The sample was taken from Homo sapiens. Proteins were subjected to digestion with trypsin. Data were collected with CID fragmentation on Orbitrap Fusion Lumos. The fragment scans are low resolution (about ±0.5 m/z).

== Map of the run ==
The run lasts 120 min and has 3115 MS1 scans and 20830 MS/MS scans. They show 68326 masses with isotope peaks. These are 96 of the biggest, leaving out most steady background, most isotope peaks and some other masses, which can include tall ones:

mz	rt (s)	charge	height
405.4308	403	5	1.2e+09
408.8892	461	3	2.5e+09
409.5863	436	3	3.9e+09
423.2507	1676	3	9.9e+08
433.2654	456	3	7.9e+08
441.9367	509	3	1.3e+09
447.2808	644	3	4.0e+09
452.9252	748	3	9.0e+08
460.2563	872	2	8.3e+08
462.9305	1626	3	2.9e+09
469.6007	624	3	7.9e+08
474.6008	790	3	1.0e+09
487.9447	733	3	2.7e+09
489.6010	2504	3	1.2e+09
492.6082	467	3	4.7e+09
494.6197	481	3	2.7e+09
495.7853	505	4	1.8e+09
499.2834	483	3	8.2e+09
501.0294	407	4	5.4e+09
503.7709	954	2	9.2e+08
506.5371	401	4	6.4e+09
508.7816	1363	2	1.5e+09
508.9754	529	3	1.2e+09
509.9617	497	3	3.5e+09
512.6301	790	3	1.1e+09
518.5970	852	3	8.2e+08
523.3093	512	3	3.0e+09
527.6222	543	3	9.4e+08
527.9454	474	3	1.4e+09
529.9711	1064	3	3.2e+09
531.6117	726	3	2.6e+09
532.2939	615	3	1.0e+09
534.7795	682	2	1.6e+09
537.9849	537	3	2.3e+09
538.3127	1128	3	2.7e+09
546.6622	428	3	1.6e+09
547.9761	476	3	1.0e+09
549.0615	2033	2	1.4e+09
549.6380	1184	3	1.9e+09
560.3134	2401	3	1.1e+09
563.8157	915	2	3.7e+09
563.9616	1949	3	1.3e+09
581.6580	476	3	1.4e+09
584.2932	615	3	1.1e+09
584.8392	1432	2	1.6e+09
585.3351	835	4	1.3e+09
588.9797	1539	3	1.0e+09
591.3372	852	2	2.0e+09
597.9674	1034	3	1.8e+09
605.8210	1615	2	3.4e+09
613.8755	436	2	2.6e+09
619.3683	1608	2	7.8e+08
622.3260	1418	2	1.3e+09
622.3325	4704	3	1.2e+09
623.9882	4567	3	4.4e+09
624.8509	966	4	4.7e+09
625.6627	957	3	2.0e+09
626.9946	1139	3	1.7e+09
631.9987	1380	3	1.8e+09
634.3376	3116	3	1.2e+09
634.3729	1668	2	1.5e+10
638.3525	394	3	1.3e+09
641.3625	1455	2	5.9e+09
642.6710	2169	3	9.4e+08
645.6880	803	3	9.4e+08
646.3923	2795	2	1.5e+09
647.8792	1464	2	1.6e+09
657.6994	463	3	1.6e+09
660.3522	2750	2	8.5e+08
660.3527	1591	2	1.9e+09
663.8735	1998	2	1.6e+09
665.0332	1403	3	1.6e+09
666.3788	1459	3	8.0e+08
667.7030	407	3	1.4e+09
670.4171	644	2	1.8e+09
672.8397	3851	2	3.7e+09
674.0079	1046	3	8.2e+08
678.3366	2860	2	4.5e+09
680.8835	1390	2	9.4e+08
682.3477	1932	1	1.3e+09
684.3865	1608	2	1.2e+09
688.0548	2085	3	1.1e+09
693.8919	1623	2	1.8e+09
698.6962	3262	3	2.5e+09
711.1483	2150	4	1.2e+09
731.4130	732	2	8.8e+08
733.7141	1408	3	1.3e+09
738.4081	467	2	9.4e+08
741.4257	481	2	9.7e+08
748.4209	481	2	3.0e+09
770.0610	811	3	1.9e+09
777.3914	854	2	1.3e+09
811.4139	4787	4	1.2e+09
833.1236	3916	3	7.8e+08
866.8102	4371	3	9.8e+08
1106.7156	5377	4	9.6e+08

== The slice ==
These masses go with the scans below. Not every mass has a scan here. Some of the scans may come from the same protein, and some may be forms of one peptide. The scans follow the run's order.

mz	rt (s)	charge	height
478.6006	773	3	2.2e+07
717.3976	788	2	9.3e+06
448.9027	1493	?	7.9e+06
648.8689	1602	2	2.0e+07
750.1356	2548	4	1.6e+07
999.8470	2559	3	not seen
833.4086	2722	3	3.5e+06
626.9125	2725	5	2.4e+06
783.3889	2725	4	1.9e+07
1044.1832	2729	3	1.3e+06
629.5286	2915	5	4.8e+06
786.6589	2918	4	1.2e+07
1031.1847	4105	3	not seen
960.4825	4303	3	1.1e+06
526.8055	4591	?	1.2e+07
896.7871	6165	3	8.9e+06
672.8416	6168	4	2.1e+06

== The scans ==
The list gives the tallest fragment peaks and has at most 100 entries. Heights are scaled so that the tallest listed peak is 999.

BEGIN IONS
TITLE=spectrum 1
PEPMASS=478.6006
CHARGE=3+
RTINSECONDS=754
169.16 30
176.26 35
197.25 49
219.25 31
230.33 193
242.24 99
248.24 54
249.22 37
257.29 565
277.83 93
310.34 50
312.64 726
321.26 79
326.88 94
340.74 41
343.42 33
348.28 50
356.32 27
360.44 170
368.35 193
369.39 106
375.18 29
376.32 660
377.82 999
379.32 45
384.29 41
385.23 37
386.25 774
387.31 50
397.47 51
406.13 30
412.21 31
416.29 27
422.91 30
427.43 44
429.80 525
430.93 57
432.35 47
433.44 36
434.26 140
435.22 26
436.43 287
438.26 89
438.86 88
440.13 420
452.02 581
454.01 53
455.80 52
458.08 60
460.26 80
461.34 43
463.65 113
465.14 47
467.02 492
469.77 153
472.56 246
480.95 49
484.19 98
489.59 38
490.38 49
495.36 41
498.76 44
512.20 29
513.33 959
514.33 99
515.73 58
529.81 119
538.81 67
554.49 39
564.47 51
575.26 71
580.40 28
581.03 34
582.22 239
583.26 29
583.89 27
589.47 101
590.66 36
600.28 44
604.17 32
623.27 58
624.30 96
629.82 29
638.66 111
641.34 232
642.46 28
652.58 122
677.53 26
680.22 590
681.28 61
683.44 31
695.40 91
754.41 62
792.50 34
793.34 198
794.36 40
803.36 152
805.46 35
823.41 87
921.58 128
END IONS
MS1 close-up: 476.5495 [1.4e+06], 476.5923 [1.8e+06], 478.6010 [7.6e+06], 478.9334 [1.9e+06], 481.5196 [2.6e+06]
Peak labels: 376.32 y1 | 513.33 y2 | 257.29 y2^2 | 641.34 y3 | 754.41 y4 | 377.82 y4^2 | 484.19 b2 | 680.22 b4 | 793.34 b5 | 921.58 b6 | 529.81 b7^2 | 624.30 y3-NH3 | 386.25 b2-H3PO4 | 582.22 b4-H3PO4 | 695.40 b5-H3PO4 | 823.41 b6-H3PO4 | 480.95 b7-H3PO4^2 | 472.56 precursor-H2O^3 | 387.31 b2-H3PO4 13C | 514.33 y2 13C | 583.26 b4-H3PO4 13C | 642.46 y3 13C | 681.28 b4 13C | 794.36 b5 13C
Peptide matches: {"(+229.16)-SS(+79.97)PVLQHK(+229.16)": 0.70, "(+229.16)-S(+79.97)SPVLQHK(+229.16)": 0.30}
The site of the modification is ambiguous.

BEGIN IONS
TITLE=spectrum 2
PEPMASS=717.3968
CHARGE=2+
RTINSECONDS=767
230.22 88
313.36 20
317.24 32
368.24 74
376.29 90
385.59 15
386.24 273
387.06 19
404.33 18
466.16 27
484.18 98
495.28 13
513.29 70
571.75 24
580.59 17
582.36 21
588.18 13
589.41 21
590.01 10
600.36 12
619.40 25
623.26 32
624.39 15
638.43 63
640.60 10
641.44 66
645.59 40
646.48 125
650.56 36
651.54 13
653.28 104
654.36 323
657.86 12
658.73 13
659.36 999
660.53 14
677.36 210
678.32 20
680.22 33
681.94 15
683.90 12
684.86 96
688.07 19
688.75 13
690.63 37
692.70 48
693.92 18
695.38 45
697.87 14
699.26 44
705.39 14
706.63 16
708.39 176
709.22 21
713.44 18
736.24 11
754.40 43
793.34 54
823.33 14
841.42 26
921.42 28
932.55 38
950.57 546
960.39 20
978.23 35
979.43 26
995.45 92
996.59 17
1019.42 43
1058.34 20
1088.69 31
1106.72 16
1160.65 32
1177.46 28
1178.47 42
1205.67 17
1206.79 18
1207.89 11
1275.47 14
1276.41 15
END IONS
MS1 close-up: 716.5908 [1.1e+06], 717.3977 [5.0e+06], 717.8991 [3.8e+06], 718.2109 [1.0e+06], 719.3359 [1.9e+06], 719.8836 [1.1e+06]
Peak labels: 376.29 y1 | 513.29 y2 | 641.44 y3 | 754.40 y4 | 950.57 y6 | 317.24 b1 | 484.18 b2 | 680.22 b4 | 793.34 b5 | 921.42 b6 | 623.26 y3-H2O | 932.55 y6-H2O | 386.24 b2-H3PO4 | 466.16 b2-H2O | 582.36 b4-H3PO4 | 695.38 b5-H3PO4 | 708.39 precursor-H2O^2 | 387.06 b2-H3PO4 13C
Peptide matches: {"(+229.16)-SS(+79.97)PVLQHK(+229.16)": 0.99}

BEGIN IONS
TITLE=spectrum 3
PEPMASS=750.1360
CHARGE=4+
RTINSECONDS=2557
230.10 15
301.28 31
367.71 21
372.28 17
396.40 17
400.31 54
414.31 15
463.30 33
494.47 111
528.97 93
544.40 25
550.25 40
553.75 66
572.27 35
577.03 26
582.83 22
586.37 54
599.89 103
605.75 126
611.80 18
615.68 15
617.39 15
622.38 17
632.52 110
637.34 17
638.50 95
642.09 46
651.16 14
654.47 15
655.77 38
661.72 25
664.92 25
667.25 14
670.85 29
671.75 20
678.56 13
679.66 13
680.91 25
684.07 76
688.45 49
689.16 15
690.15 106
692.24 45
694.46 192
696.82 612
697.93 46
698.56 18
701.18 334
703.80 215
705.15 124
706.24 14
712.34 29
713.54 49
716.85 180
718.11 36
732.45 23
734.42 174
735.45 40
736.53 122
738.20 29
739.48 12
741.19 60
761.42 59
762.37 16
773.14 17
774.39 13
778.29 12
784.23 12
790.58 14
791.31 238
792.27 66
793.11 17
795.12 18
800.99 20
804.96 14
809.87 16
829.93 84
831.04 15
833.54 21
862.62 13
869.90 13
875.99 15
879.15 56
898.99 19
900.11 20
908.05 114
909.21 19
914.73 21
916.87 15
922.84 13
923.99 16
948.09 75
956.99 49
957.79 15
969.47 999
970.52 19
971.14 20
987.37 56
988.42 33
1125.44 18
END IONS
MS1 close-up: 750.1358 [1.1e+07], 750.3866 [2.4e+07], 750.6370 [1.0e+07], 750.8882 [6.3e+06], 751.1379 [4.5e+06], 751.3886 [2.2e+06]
Peak labels: 463.30 y2 | 550.25 y3 | 734.42 y5 | 791.31 y6 | 494.47 y8^2 | 690.15 y11^2 | 301.28 b1 | 879.15 b12^2 | 736.53 b16^3 | 969.47 y8-H2O | 572.27 y10-H3PO4^2 | 705.15 b10-H3PO4^2 | 761.42 b11-H3PO4^2 | 956.99 b14-H3PO4^2 | 638.50 b14-H3PO4^3 | 528.97 b6^2 or y9-H3PO4^2 | 703.80 b16-H3PO4^3 or b15^3 | 735.45 y5 13C | 792.27 y6 13C | 970.52 y8-H2O 13C
Peptide matches: {"(+229.16)-ALPTSK(+229.16)PEGS(+79.97)LHSS(+79.97)PVGPSSSK(+229.16)": 0.40, "(+229.16)-ALPTS(+79.97)K(+229.16)PEGSLHSS(+79.97)PVGPSSSK(+229.16)": 0.25, "(+229.16)-ALPT(+79.97)SK(+229.16)PEGSLHSS(+79.97)PVGPSSSK(+229.16)": 0.15, "(+229.16)-ALPTSK(+229.16)PEGS(+79.97)LHS(+79.97)SPVGPSSSK(+229.16)": 0.10}
The site of the modification is ambiguous.

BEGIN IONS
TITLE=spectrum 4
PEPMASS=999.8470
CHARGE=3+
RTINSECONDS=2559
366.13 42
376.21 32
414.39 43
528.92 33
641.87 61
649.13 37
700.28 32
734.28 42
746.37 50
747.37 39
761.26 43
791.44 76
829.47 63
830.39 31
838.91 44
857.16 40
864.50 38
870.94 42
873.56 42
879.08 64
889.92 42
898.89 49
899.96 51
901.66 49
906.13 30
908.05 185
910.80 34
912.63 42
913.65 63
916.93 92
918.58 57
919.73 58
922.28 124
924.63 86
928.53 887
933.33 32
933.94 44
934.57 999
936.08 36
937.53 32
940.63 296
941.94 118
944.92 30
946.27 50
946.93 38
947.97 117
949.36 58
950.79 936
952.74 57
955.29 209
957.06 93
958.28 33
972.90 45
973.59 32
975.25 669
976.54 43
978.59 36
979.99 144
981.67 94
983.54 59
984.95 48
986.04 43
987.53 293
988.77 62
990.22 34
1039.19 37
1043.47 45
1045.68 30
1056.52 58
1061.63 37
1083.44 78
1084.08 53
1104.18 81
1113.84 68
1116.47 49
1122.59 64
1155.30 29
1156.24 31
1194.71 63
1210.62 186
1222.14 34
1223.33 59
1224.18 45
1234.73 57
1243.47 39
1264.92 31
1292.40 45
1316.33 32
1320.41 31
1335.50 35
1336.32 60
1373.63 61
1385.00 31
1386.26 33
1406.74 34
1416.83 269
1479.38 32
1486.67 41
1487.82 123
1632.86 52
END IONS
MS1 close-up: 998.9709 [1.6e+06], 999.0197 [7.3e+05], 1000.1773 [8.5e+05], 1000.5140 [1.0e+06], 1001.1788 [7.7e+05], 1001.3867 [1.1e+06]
Peak labels: 376.21 y1 | 734.28 y5 | 791.44 y6 | 987.53 y8 | 746.37 y12^2 | 414.39 b2 | 879.08 b12^2 | 1104.18 b16^2 | 1056.52 y9-H3PO4 | 957.06 b14-H3PO4^2 | 922.28 b13^2 or y16-H2O^2
Peptide matches: {"(+229.16)-ALPTS(+79.97)K(+229.16)PEGSLHSS(+79.97)PVGPSSSK(+229.16)": 0.25, "(+229.16)-ALPTSK(+229.16)PEGS(+79.97)LHSS(+79.97)PVGPSSSK(+229.16)": 0.25, "(+229.16)-ALPTSK(+229.16)PEGS(+79.97)LHS(+79.97)SPVGPSSSK(+229.16)": 0.15, "(+229.16)-ALPT(+79.97)SK(+229.16)PEGSLHSS(+79.97)PVGPSSSK(+229.16)": 0.15}
The site of the modification is ambiguous.

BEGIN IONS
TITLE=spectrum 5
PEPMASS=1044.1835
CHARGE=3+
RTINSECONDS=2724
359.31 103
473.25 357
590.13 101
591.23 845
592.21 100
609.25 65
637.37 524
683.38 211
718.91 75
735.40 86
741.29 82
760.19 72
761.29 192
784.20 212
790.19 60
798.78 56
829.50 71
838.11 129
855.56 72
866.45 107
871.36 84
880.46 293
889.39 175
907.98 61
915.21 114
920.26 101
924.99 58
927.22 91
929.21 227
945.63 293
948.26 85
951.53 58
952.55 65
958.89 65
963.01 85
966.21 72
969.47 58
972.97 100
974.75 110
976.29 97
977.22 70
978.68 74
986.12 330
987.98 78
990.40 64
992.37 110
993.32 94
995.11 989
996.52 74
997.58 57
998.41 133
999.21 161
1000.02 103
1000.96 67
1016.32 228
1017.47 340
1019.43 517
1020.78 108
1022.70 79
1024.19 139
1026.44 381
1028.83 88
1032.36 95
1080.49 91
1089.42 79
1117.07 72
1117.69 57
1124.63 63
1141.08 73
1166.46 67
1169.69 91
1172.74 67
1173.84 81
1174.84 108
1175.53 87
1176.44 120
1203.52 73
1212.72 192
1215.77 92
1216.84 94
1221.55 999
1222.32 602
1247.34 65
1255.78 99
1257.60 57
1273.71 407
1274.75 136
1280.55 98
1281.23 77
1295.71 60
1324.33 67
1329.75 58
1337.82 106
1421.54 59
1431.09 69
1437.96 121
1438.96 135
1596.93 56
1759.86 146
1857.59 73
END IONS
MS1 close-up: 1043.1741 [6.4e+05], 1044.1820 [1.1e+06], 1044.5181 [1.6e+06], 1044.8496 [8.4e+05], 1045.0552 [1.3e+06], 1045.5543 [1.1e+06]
Peak labels: 473.25 y2 | 683.38 y4 | 855.56 y6 | 1273.71 y10 | 637.37 y10^2 | 718.91 y11^2 | 958.89 y15^2 | 1124.63 y18^2 | 1221.55 y20^2 | 1026.44 b15^2 | 1173.84 b18^2 | 1212.72 y20-H2O^2 | 1337.82 y22-H3PO4^2 | 591.23 b3-H3PO4 | 1019.43 b7-H3PO4 | 1203.52 b9-H3PO4 | 798.78 b12-H3PO4^2 | 1759.86 b13-H3PO4 | 880.46 b13-H3PO4^2 | 1017.47 b15-H2O^2 | 1175.53 b19-H3PO4^2 | 1280.55 b21-H3PO4^2 | 784.20 b11^2 or b19-H3PO4^3 | 929.21 b13^2 or b14-H3PO4^2 | 592.21 b3-H3PO4 13C | 1274.75 y10 13C
Peptide matches: {"(+229.16)-EYS(+79.97)PPYAPSHQQYPPSHATPLPK(+229.16)": 0.95}

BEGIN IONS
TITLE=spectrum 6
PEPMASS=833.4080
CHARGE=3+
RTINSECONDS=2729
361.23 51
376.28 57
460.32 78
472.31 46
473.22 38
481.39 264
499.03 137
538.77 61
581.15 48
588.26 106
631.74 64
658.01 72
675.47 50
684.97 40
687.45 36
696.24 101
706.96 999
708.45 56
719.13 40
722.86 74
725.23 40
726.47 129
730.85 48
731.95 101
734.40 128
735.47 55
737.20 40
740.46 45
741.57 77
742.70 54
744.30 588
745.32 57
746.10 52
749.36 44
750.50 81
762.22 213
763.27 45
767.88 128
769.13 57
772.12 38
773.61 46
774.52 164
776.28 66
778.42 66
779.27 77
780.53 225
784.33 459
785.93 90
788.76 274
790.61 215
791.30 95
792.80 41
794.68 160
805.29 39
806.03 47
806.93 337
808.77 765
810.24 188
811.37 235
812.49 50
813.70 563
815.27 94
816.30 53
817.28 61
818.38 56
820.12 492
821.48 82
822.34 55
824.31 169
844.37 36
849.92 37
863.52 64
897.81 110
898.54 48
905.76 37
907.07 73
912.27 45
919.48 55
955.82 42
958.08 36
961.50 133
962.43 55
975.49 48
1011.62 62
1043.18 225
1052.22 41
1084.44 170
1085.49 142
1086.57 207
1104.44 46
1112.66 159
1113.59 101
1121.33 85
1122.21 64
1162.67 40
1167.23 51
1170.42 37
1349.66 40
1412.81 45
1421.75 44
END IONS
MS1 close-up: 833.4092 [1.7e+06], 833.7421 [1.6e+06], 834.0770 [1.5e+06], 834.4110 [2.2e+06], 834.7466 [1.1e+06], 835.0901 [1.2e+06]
Peak labels: 961.50 y5 | 481.39 y5^2 | 1349.66 y9 | 731.95 y10^2 | 780.53 y11^2 | 361.23 b1 | 460.32 b2 | 588.26 b3 | 1162.67 b16^2 | 820.12 y12-H2O^2 | 863.52 y13-H3PO4^2 | 907.07 y14-H3PO4^2 | 744.30 b5-H3PO4 | 824.31 b5-H2O | 745.32 b5-H3PO4 13C | 962.43 y5 13C
Peptide matches: {"(+229.16)-MVQSS(+79.97)PPISGEDNK(+229.16)WER": 0.55, "(+229.16)-MVQSSPPIS(+79.97)GEDNK(+229.16)WER": 0.40}
The site of the modification is ambiguous.

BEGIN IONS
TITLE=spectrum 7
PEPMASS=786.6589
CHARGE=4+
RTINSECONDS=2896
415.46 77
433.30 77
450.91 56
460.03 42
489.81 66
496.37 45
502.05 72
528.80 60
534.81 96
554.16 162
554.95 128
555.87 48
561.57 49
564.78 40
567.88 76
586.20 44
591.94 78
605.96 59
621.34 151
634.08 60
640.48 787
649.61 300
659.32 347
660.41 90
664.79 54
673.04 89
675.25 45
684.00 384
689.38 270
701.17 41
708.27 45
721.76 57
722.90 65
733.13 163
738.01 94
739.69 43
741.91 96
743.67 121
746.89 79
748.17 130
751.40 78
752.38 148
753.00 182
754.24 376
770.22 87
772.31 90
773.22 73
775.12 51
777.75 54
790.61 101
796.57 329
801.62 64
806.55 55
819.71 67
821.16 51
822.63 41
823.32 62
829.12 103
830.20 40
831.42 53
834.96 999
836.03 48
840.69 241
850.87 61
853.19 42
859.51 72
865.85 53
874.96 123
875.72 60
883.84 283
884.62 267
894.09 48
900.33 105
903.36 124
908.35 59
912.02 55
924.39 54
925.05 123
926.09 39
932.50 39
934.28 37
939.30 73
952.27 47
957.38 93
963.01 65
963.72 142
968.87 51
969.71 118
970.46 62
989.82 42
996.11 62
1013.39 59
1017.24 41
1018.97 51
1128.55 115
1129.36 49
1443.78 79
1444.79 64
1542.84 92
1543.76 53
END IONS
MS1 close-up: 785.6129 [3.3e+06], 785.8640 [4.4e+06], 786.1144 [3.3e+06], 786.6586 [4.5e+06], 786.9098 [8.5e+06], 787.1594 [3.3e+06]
Peak labels: 433.30 y2 | 659.32 y4 | 689.38 y8^2 | 733.13 y9^2 | 673.04 y14^3 | 586.20 b4 | 772.31 b6 | 900.33 b8 | 1128.55 b10 | 621.34 b11^2 | 1443.78 b13 | 1542.84 b14 | 840.69 b15^2 | 883.84 b16^2 | 932.50 b17^2 | 684.00 y9-H3PO4^2 | 752.38 y10-H3PO4^2 | 859.51 y12-H3PO4^2 | 1017.24 y15-H3PO4^2 | 874.96 b16-H2O^2 | 796.57 b20-H3PO4^3 | 640.48 y8-H3PO4^2 or y14-H3PO4^3 | 660.41 y4 13C | 1129.36 b10 13C | 1444.79 b13 13C | 1543.76 b14 13C
Peptide matches: {"(+229.16)-GPTTGEGALDLSDVHSPPK(+229.16)S(+79.97)PEGK(+229.16)": 0.75, "(+229.16)-GPTTGEGALDLSDVHS(+79.97)PPK(+229.16)SPEGK(+229.16)": 0.20}
The site of the modification is ambiguous.

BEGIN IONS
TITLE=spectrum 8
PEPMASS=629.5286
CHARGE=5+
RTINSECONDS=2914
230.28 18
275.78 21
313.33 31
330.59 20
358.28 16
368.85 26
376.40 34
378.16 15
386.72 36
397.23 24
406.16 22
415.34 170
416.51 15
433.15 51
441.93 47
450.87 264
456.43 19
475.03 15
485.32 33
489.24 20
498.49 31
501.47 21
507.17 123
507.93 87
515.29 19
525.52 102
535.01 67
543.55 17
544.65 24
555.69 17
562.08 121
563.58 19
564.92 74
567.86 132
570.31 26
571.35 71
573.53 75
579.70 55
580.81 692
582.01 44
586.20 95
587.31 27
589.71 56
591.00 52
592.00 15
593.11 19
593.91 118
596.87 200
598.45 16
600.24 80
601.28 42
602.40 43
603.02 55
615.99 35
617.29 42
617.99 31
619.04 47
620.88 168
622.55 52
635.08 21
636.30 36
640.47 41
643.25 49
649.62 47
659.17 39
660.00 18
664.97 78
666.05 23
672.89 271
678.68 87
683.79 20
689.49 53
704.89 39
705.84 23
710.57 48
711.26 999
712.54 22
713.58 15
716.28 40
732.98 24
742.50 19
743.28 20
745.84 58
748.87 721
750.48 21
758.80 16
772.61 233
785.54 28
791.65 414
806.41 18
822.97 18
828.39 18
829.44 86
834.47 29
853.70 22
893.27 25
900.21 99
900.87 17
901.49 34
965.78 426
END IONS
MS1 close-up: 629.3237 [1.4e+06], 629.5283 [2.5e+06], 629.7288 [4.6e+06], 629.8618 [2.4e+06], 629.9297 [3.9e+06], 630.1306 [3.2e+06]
Peak labels: 433.15 y2 | 562.08 y3 | 659.17 y4 | 672.89 y14^3 | 711.26 y15^3 | 748.87 y16^3 | 772.61 y17^3 | 791.65 y18^3 | 485.32 b3 | 586.20 b4 | 643.25 b5 | 829.44 b7 | 900.21 b8 | 450.87 b8^2 | 507.17 b9^2 | 415.34 b7^2 or y2-H2O | 587.31 b4 13C | 660.00 y4 13C
Peptide matches: {"(+229.16)-GPTTGEGALDLSDVHSPPK(+229.16)S(+79.97)PEGK(+229.16)": 0.60, "(+229.16)-GPTTGEGALDLSDVHS(+79.97)PPK(+229.16)SPEGK(+229.16)": 0.35}
The site of the modification is ambiguous.

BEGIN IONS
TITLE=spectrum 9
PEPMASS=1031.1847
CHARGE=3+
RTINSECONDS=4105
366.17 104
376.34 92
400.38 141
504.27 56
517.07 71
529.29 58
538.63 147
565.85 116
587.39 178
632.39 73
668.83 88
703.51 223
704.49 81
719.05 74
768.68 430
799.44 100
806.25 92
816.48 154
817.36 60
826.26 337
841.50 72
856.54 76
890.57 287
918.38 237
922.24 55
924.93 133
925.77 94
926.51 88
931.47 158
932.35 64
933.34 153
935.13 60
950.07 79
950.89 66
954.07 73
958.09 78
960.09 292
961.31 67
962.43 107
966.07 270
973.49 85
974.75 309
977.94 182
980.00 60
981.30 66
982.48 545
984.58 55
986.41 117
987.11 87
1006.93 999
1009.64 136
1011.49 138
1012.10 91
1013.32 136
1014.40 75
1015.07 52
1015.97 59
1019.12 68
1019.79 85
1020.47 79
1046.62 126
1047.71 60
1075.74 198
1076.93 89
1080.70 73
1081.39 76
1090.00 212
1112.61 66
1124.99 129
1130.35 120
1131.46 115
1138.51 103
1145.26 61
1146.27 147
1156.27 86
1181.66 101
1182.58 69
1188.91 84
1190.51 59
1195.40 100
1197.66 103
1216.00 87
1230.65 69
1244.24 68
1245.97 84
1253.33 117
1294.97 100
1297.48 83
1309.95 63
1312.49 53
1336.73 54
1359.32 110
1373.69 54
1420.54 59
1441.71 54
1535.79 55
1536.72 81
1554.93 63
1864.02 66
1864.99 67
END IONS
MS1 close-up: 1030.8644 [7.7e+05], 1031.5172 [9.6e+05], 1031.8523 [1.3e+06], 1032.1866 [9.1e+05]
Peak labels: 376.34 y1 | 504.27 y2 | 632.39 y3 | 703.51 y4 | 816.48 y5 | 931.47 y6 | 1046.62 y7 | 1312.49 y9 | 1441.71 y10 | 1253.33 y19^2 | 587.39 b1 | 799.44 b3 | 400.38 b3^2 | 962.43 b4 | 1075.74 b5 | 538.63 b5^2 | 668.83 b7^2 | 1535.79 b9 | 768.68 b9^2 | 826.26 b10^2 | 890.57 b11^2 | 1230.65 b17^2 | 1294.97 b18^2 | 960.09 y15-H3PO4^2 | 924.93 b12-H3PO4^2 | 974.75 b13-H3PO4^2 | 1090.00 b15-H3PO4^2 | 1146.27 b16-H3PO4^2 | 1181.66 b17-H3PO4^2 | 1309.95 b19-H3PO4^2 | 1195.40 b16^2 or y18-H2O^2 | 704.49 y4 13C | 817.36 y5 13C | 932.35 y6 13C | 1047.71 y7 13C | 1076.93 b5 13C
Peptide matches: {"(+229.16)-K(+229.16)PDYLPYAEDES(+79.97)VDDLAQQK(+229.16)": 0.99}

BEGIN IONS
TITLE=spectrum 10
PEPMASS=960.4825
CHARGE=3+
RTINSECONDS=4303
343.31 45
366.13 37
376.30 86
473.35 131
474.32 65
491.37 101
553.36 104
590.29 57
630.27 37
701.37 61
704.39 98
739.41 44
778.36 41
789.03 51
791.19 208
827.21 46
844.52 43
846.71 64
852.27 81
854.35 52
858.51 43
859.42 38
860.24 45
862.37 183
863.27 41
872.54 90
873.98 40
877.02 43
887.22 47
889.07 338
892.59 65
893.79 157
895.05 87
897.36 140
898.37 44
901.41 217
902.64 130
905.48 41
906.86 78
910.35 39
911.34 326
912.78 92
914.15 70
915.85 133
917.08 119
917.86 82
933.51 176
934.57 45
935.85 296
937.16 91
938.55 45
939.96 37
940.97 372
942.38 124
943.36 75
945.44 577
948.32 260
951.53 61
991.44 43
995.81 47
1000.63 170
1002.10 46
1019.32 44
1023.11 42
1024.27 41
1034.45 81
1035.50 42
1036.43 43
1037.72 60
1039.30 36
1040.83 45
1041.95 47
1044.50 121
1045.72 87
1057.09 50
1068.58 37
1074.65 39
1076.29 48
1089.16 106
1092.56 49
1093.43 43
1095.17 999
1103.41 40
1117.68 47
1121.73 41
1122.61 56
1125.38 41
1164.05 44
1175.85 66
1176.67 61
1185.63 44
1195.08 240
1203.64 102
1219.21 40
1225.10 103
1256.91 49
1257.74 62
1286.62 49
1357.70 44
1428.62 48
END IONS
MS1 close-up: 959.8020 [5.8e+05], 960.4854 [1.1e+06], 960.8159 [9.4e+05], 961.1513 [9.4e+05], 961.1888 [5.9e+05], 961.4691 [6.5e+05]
Peak labels: 376.30 y1 | 491.37 y2 | 590.29 y3 | 704.39 y4 | 791.19 y5 | 862.37 y6 | 933.51 y7 | 1034.45 y8 | 1164.05 y21^2 | 343.31 b1 | 553.36 b3 | 739.41 b5 | 854.35 b6 | 1286.62 b10 | 1357.70 b11 | 1428.62 b12 | 1195.08 b22^2 | 473.35 y2-H2O | 1000.63 b18-H2O^2 | 1203.64 b23-H3PO4^2 | 863.27 y6 13C | 934.57 y7 13C | 1035.50 y8 13C
Peptide matches: {"(+229.16)-LPISVDS(+79.97)PPAAADSNTTAASNVDK(+229.16)": 0.95}

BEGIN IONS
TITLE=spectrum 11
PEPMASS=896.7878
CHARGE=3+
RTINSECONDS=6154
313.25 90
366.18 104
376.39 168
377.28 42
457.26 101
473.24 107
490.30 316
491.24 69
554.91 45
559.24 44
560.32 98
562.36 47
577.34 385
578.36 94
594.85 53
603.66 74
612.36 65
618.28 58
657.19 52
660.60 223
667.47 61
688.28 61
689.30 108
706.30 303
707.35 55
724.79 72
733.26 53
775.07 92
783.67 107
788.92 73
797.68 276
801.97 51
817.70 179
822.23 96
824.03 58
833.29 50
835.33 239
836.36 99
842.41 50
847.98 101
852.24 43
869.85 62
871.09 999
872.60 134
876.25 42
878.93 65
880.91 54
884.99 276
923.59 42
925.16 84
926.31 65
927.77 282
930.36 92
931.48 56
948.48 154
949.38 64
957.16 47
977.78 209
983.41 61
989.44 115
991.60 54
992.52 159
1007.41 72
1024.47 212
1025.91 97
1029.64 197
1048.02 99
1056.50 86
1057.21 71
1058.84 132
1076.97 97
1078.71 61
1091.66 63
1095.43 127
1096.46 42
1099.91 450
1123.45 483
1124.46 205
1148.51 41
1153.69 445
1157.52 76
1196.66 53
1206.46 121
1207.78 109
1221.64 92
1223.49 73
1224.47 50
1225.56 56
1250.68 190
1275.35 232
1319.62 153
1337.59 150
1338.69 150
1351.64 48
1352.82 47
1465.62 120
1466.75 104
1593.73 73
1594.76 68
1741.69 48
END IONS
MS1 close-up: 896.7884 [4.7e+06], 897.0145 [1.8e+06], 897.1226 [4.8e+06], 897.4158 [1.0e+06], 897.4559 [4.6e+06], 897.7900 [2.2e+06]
Peak labels: 376.39 y1 | 490.30 y2 | 577.34 y3 | 706.30 y4 | 835.33 y5 | 948.48 y6 | 1223.49 y8 | 612.36 y8^2 | 1351.64 y9 | 783.67 y11^2 | 1024.47 b8 | 1123.45 b9 | 1337.59 b11 | 1465.62 b12 | 1593.73 b13 | 797.68 b13^2 | 871.09 b14^2 | 927.77 b15^2 | 1056.50 b17^2 | 1099.91 b18^2 | 473.24 y2-NH3 | 559.24 y3-H2O | 560.32 y3-NH3 | 688.28 y4-H2O | 689.30 y4-NH3 | 824.03 y12-H2O^2 | 457.26 b3-H3PO4 | 1319.62 b11-H2O | 822.23 b14-H3PO4^2 | 1095.43 y7 or a9 | 377.28 y1 13C | 491.24 y2 13C | 578.36 y3 13C | 707.35 y4 13C | 836.36 y5 13C | 949.38 y6 13C | 1124.46 b9 13C | 1338.69 b11 13C | 1352.82 y9 13C | 1466.75 b12 13C | 1594.76 b13 13C
Peptide matches: {"(+229.16)-TGS(+79.97)PGSEVVTLQQFLEESNK(+229.16)": 0.85, "(+229.16)-TGSPGS(+79.97)EVVTLQQFLEESNK(+229.16)": 0.10}
The site of the modification is ambiguous.

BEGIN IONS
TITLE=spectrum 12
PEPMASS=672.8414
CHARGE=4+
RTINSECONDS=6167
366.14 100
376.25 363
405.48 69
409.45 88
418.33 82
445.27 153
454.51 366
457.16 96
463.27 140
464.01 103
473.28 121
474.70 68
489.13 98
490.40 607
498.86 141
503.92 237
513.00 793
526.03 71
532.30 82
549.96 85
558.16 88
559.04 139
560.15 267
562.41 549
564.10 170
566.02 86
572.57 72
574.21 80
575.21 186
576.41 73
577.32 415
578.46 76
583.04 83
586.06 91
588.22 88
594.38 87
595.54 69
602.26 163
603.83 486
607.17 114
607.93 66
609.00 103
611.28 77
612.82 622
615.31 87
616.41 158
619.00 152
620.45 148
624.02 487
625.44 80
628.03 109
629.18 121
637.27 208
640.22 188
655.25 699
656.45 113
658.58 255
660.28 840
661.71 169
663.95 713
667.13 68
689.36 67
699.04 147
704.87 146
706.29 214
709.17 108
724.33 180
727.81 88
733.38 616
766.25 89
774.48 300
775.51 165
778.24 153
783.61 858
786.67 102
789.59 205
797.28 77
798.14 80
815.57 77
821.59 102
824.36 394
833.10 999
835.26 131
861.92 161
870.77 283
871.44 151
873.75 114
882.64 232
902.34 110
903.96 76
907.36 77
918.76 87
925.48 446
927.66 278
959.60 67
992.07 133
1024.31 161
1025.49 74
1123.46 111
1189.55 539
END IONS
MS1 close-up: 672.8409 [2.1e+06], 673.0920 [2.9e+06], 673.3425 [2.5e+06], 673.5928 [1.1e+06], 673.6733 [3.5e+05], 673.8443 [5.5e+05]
Same neutral mass as scan 11, in a different charge state and at about the same time. Shared peaks include scan 11's b13^2, b15^2, y1, y2, y3, y4, y5 and y11^2.
Peak labels: 376.25 y1 | 490.40 y2 | 577.32 y3 | 706.29 y4 | 835.26 y5 | 474.70 y6^2 | 783.61 y11^2 | 833.10 y12^2 | 882.64 y13^2 | 925.48 b7 | 1123.46 b9 | 612.82 b10^2 | 797.28 b13^2 | 927.66 b15^2 | 992.07 b16^2 | 689.36 y4-NH3 | 611.28 b5-H3PO4 | 907.36 b7-H2O | 564.10 b10-H3PO4^2 | 603.83 b10-H2O^2 | 620.45 b11-H3PO4^2 | 733.38 b12^2 or y10^2 | 578.46 y3 13C
Peptide matches: {"(+229.16)-TGS(+79.97)PGSEVVTLQQFLEESNK(+229.16)": 0.90, "(+229.16)-TGSPGS(+79.97)EVVTLQQFLEESNK(+229.16)": 0.05}
The site of the modification is ambiguous.

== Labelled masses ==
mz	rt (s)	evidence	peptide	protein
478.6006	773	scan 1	(+229.16)-SS(+79.97)PVLQHK(+229.16) (site uncertain)	CCDC88A
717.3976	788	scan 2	(+229.16)-SS(+79.97)PVLQHK(+229.16)	CCDC88A
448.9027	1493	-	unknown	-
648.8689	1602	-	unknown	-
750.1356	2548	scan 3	(+229.16)-ALPTSK(+229.16)PEGS(+79.97)LHSS(+79.97)PVGPSSSK(+229.16) (site uncertain)	ZC3H4
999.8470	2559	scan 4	(+229.16)-ALPTS(+79.97)K(+229.16)PEGSLHSS(+79.97)PVGPSSSK(+229.16) (site uncertain)	ZC3H4
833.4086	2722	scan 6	(+229.16)-MVQSS(+79.97)PPISGEDNK(+229.16)WER (site uncertain)	CCDC88A
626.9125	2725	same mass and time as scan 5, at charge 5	(+229.16)-EYS(+79.97)PPYAPSHQQYPPSHATPLPK(+229.16)	ZC3H4
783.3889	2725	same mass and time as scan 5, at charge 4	(+229.16)-EYS(+79.97)PPYAPSHQQYPPSHATPLPK(+229.16)	ZC3H4
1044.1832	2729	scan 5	(+229.16)-EYS(+79.97)PPYAPSHQQYPPSHATPLPK(+229.16)	ZC3H4
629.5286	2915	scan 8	(+229.16)-GPTTGEGALDLSDVHSPPK(+229.16)S(+79.97)PEGK(+229.16) (site uncertain)	CEP43
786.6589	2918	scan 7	(+229.16)-GPTTGEGALDLSDVHSPPK(+229.16)S(+79.97)PEGK(+229.16) (site uncertain)	CEP43
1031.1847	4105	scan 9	(+229.16)-K(+229.16)PDYLPYAEDES(+79.97)VDDLAQQK(+229.16)	SART1
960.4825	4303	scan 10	(+229.16)-LPISVDS(+79.97)PPAAADSNTTAASNVDK(+229.16)	CCDC88A
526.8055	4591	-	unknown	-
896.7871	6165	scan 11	(+229.16)-TGS(+79.97)PGSEVVTLQQFLEESNK(+229.16) (site uncertain)	CCDC88A
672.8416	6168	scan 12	(+229.16)-TGS(+79.97)PGSEVVTLQQFLEESNK(+229.16) (site uncertain)	CCDC88A

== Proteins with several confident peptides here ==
- Scans 1, 2, 6, 10, 11 and 12: 4 peptides of Girdin (CCDC88A, Q3V6T2). These scans cover residues 1016-1032, 1652-1659, 1673-1692 and 1831-1854 of its 1871 residues.
- Scans 3, 4 and 5: 2 peptides of Zinc finger CCCH domain-containing protein 4 (ZC3H4, Q9UPT8). These scans cover residues 157-179 and 895-916 of its 1303 residues.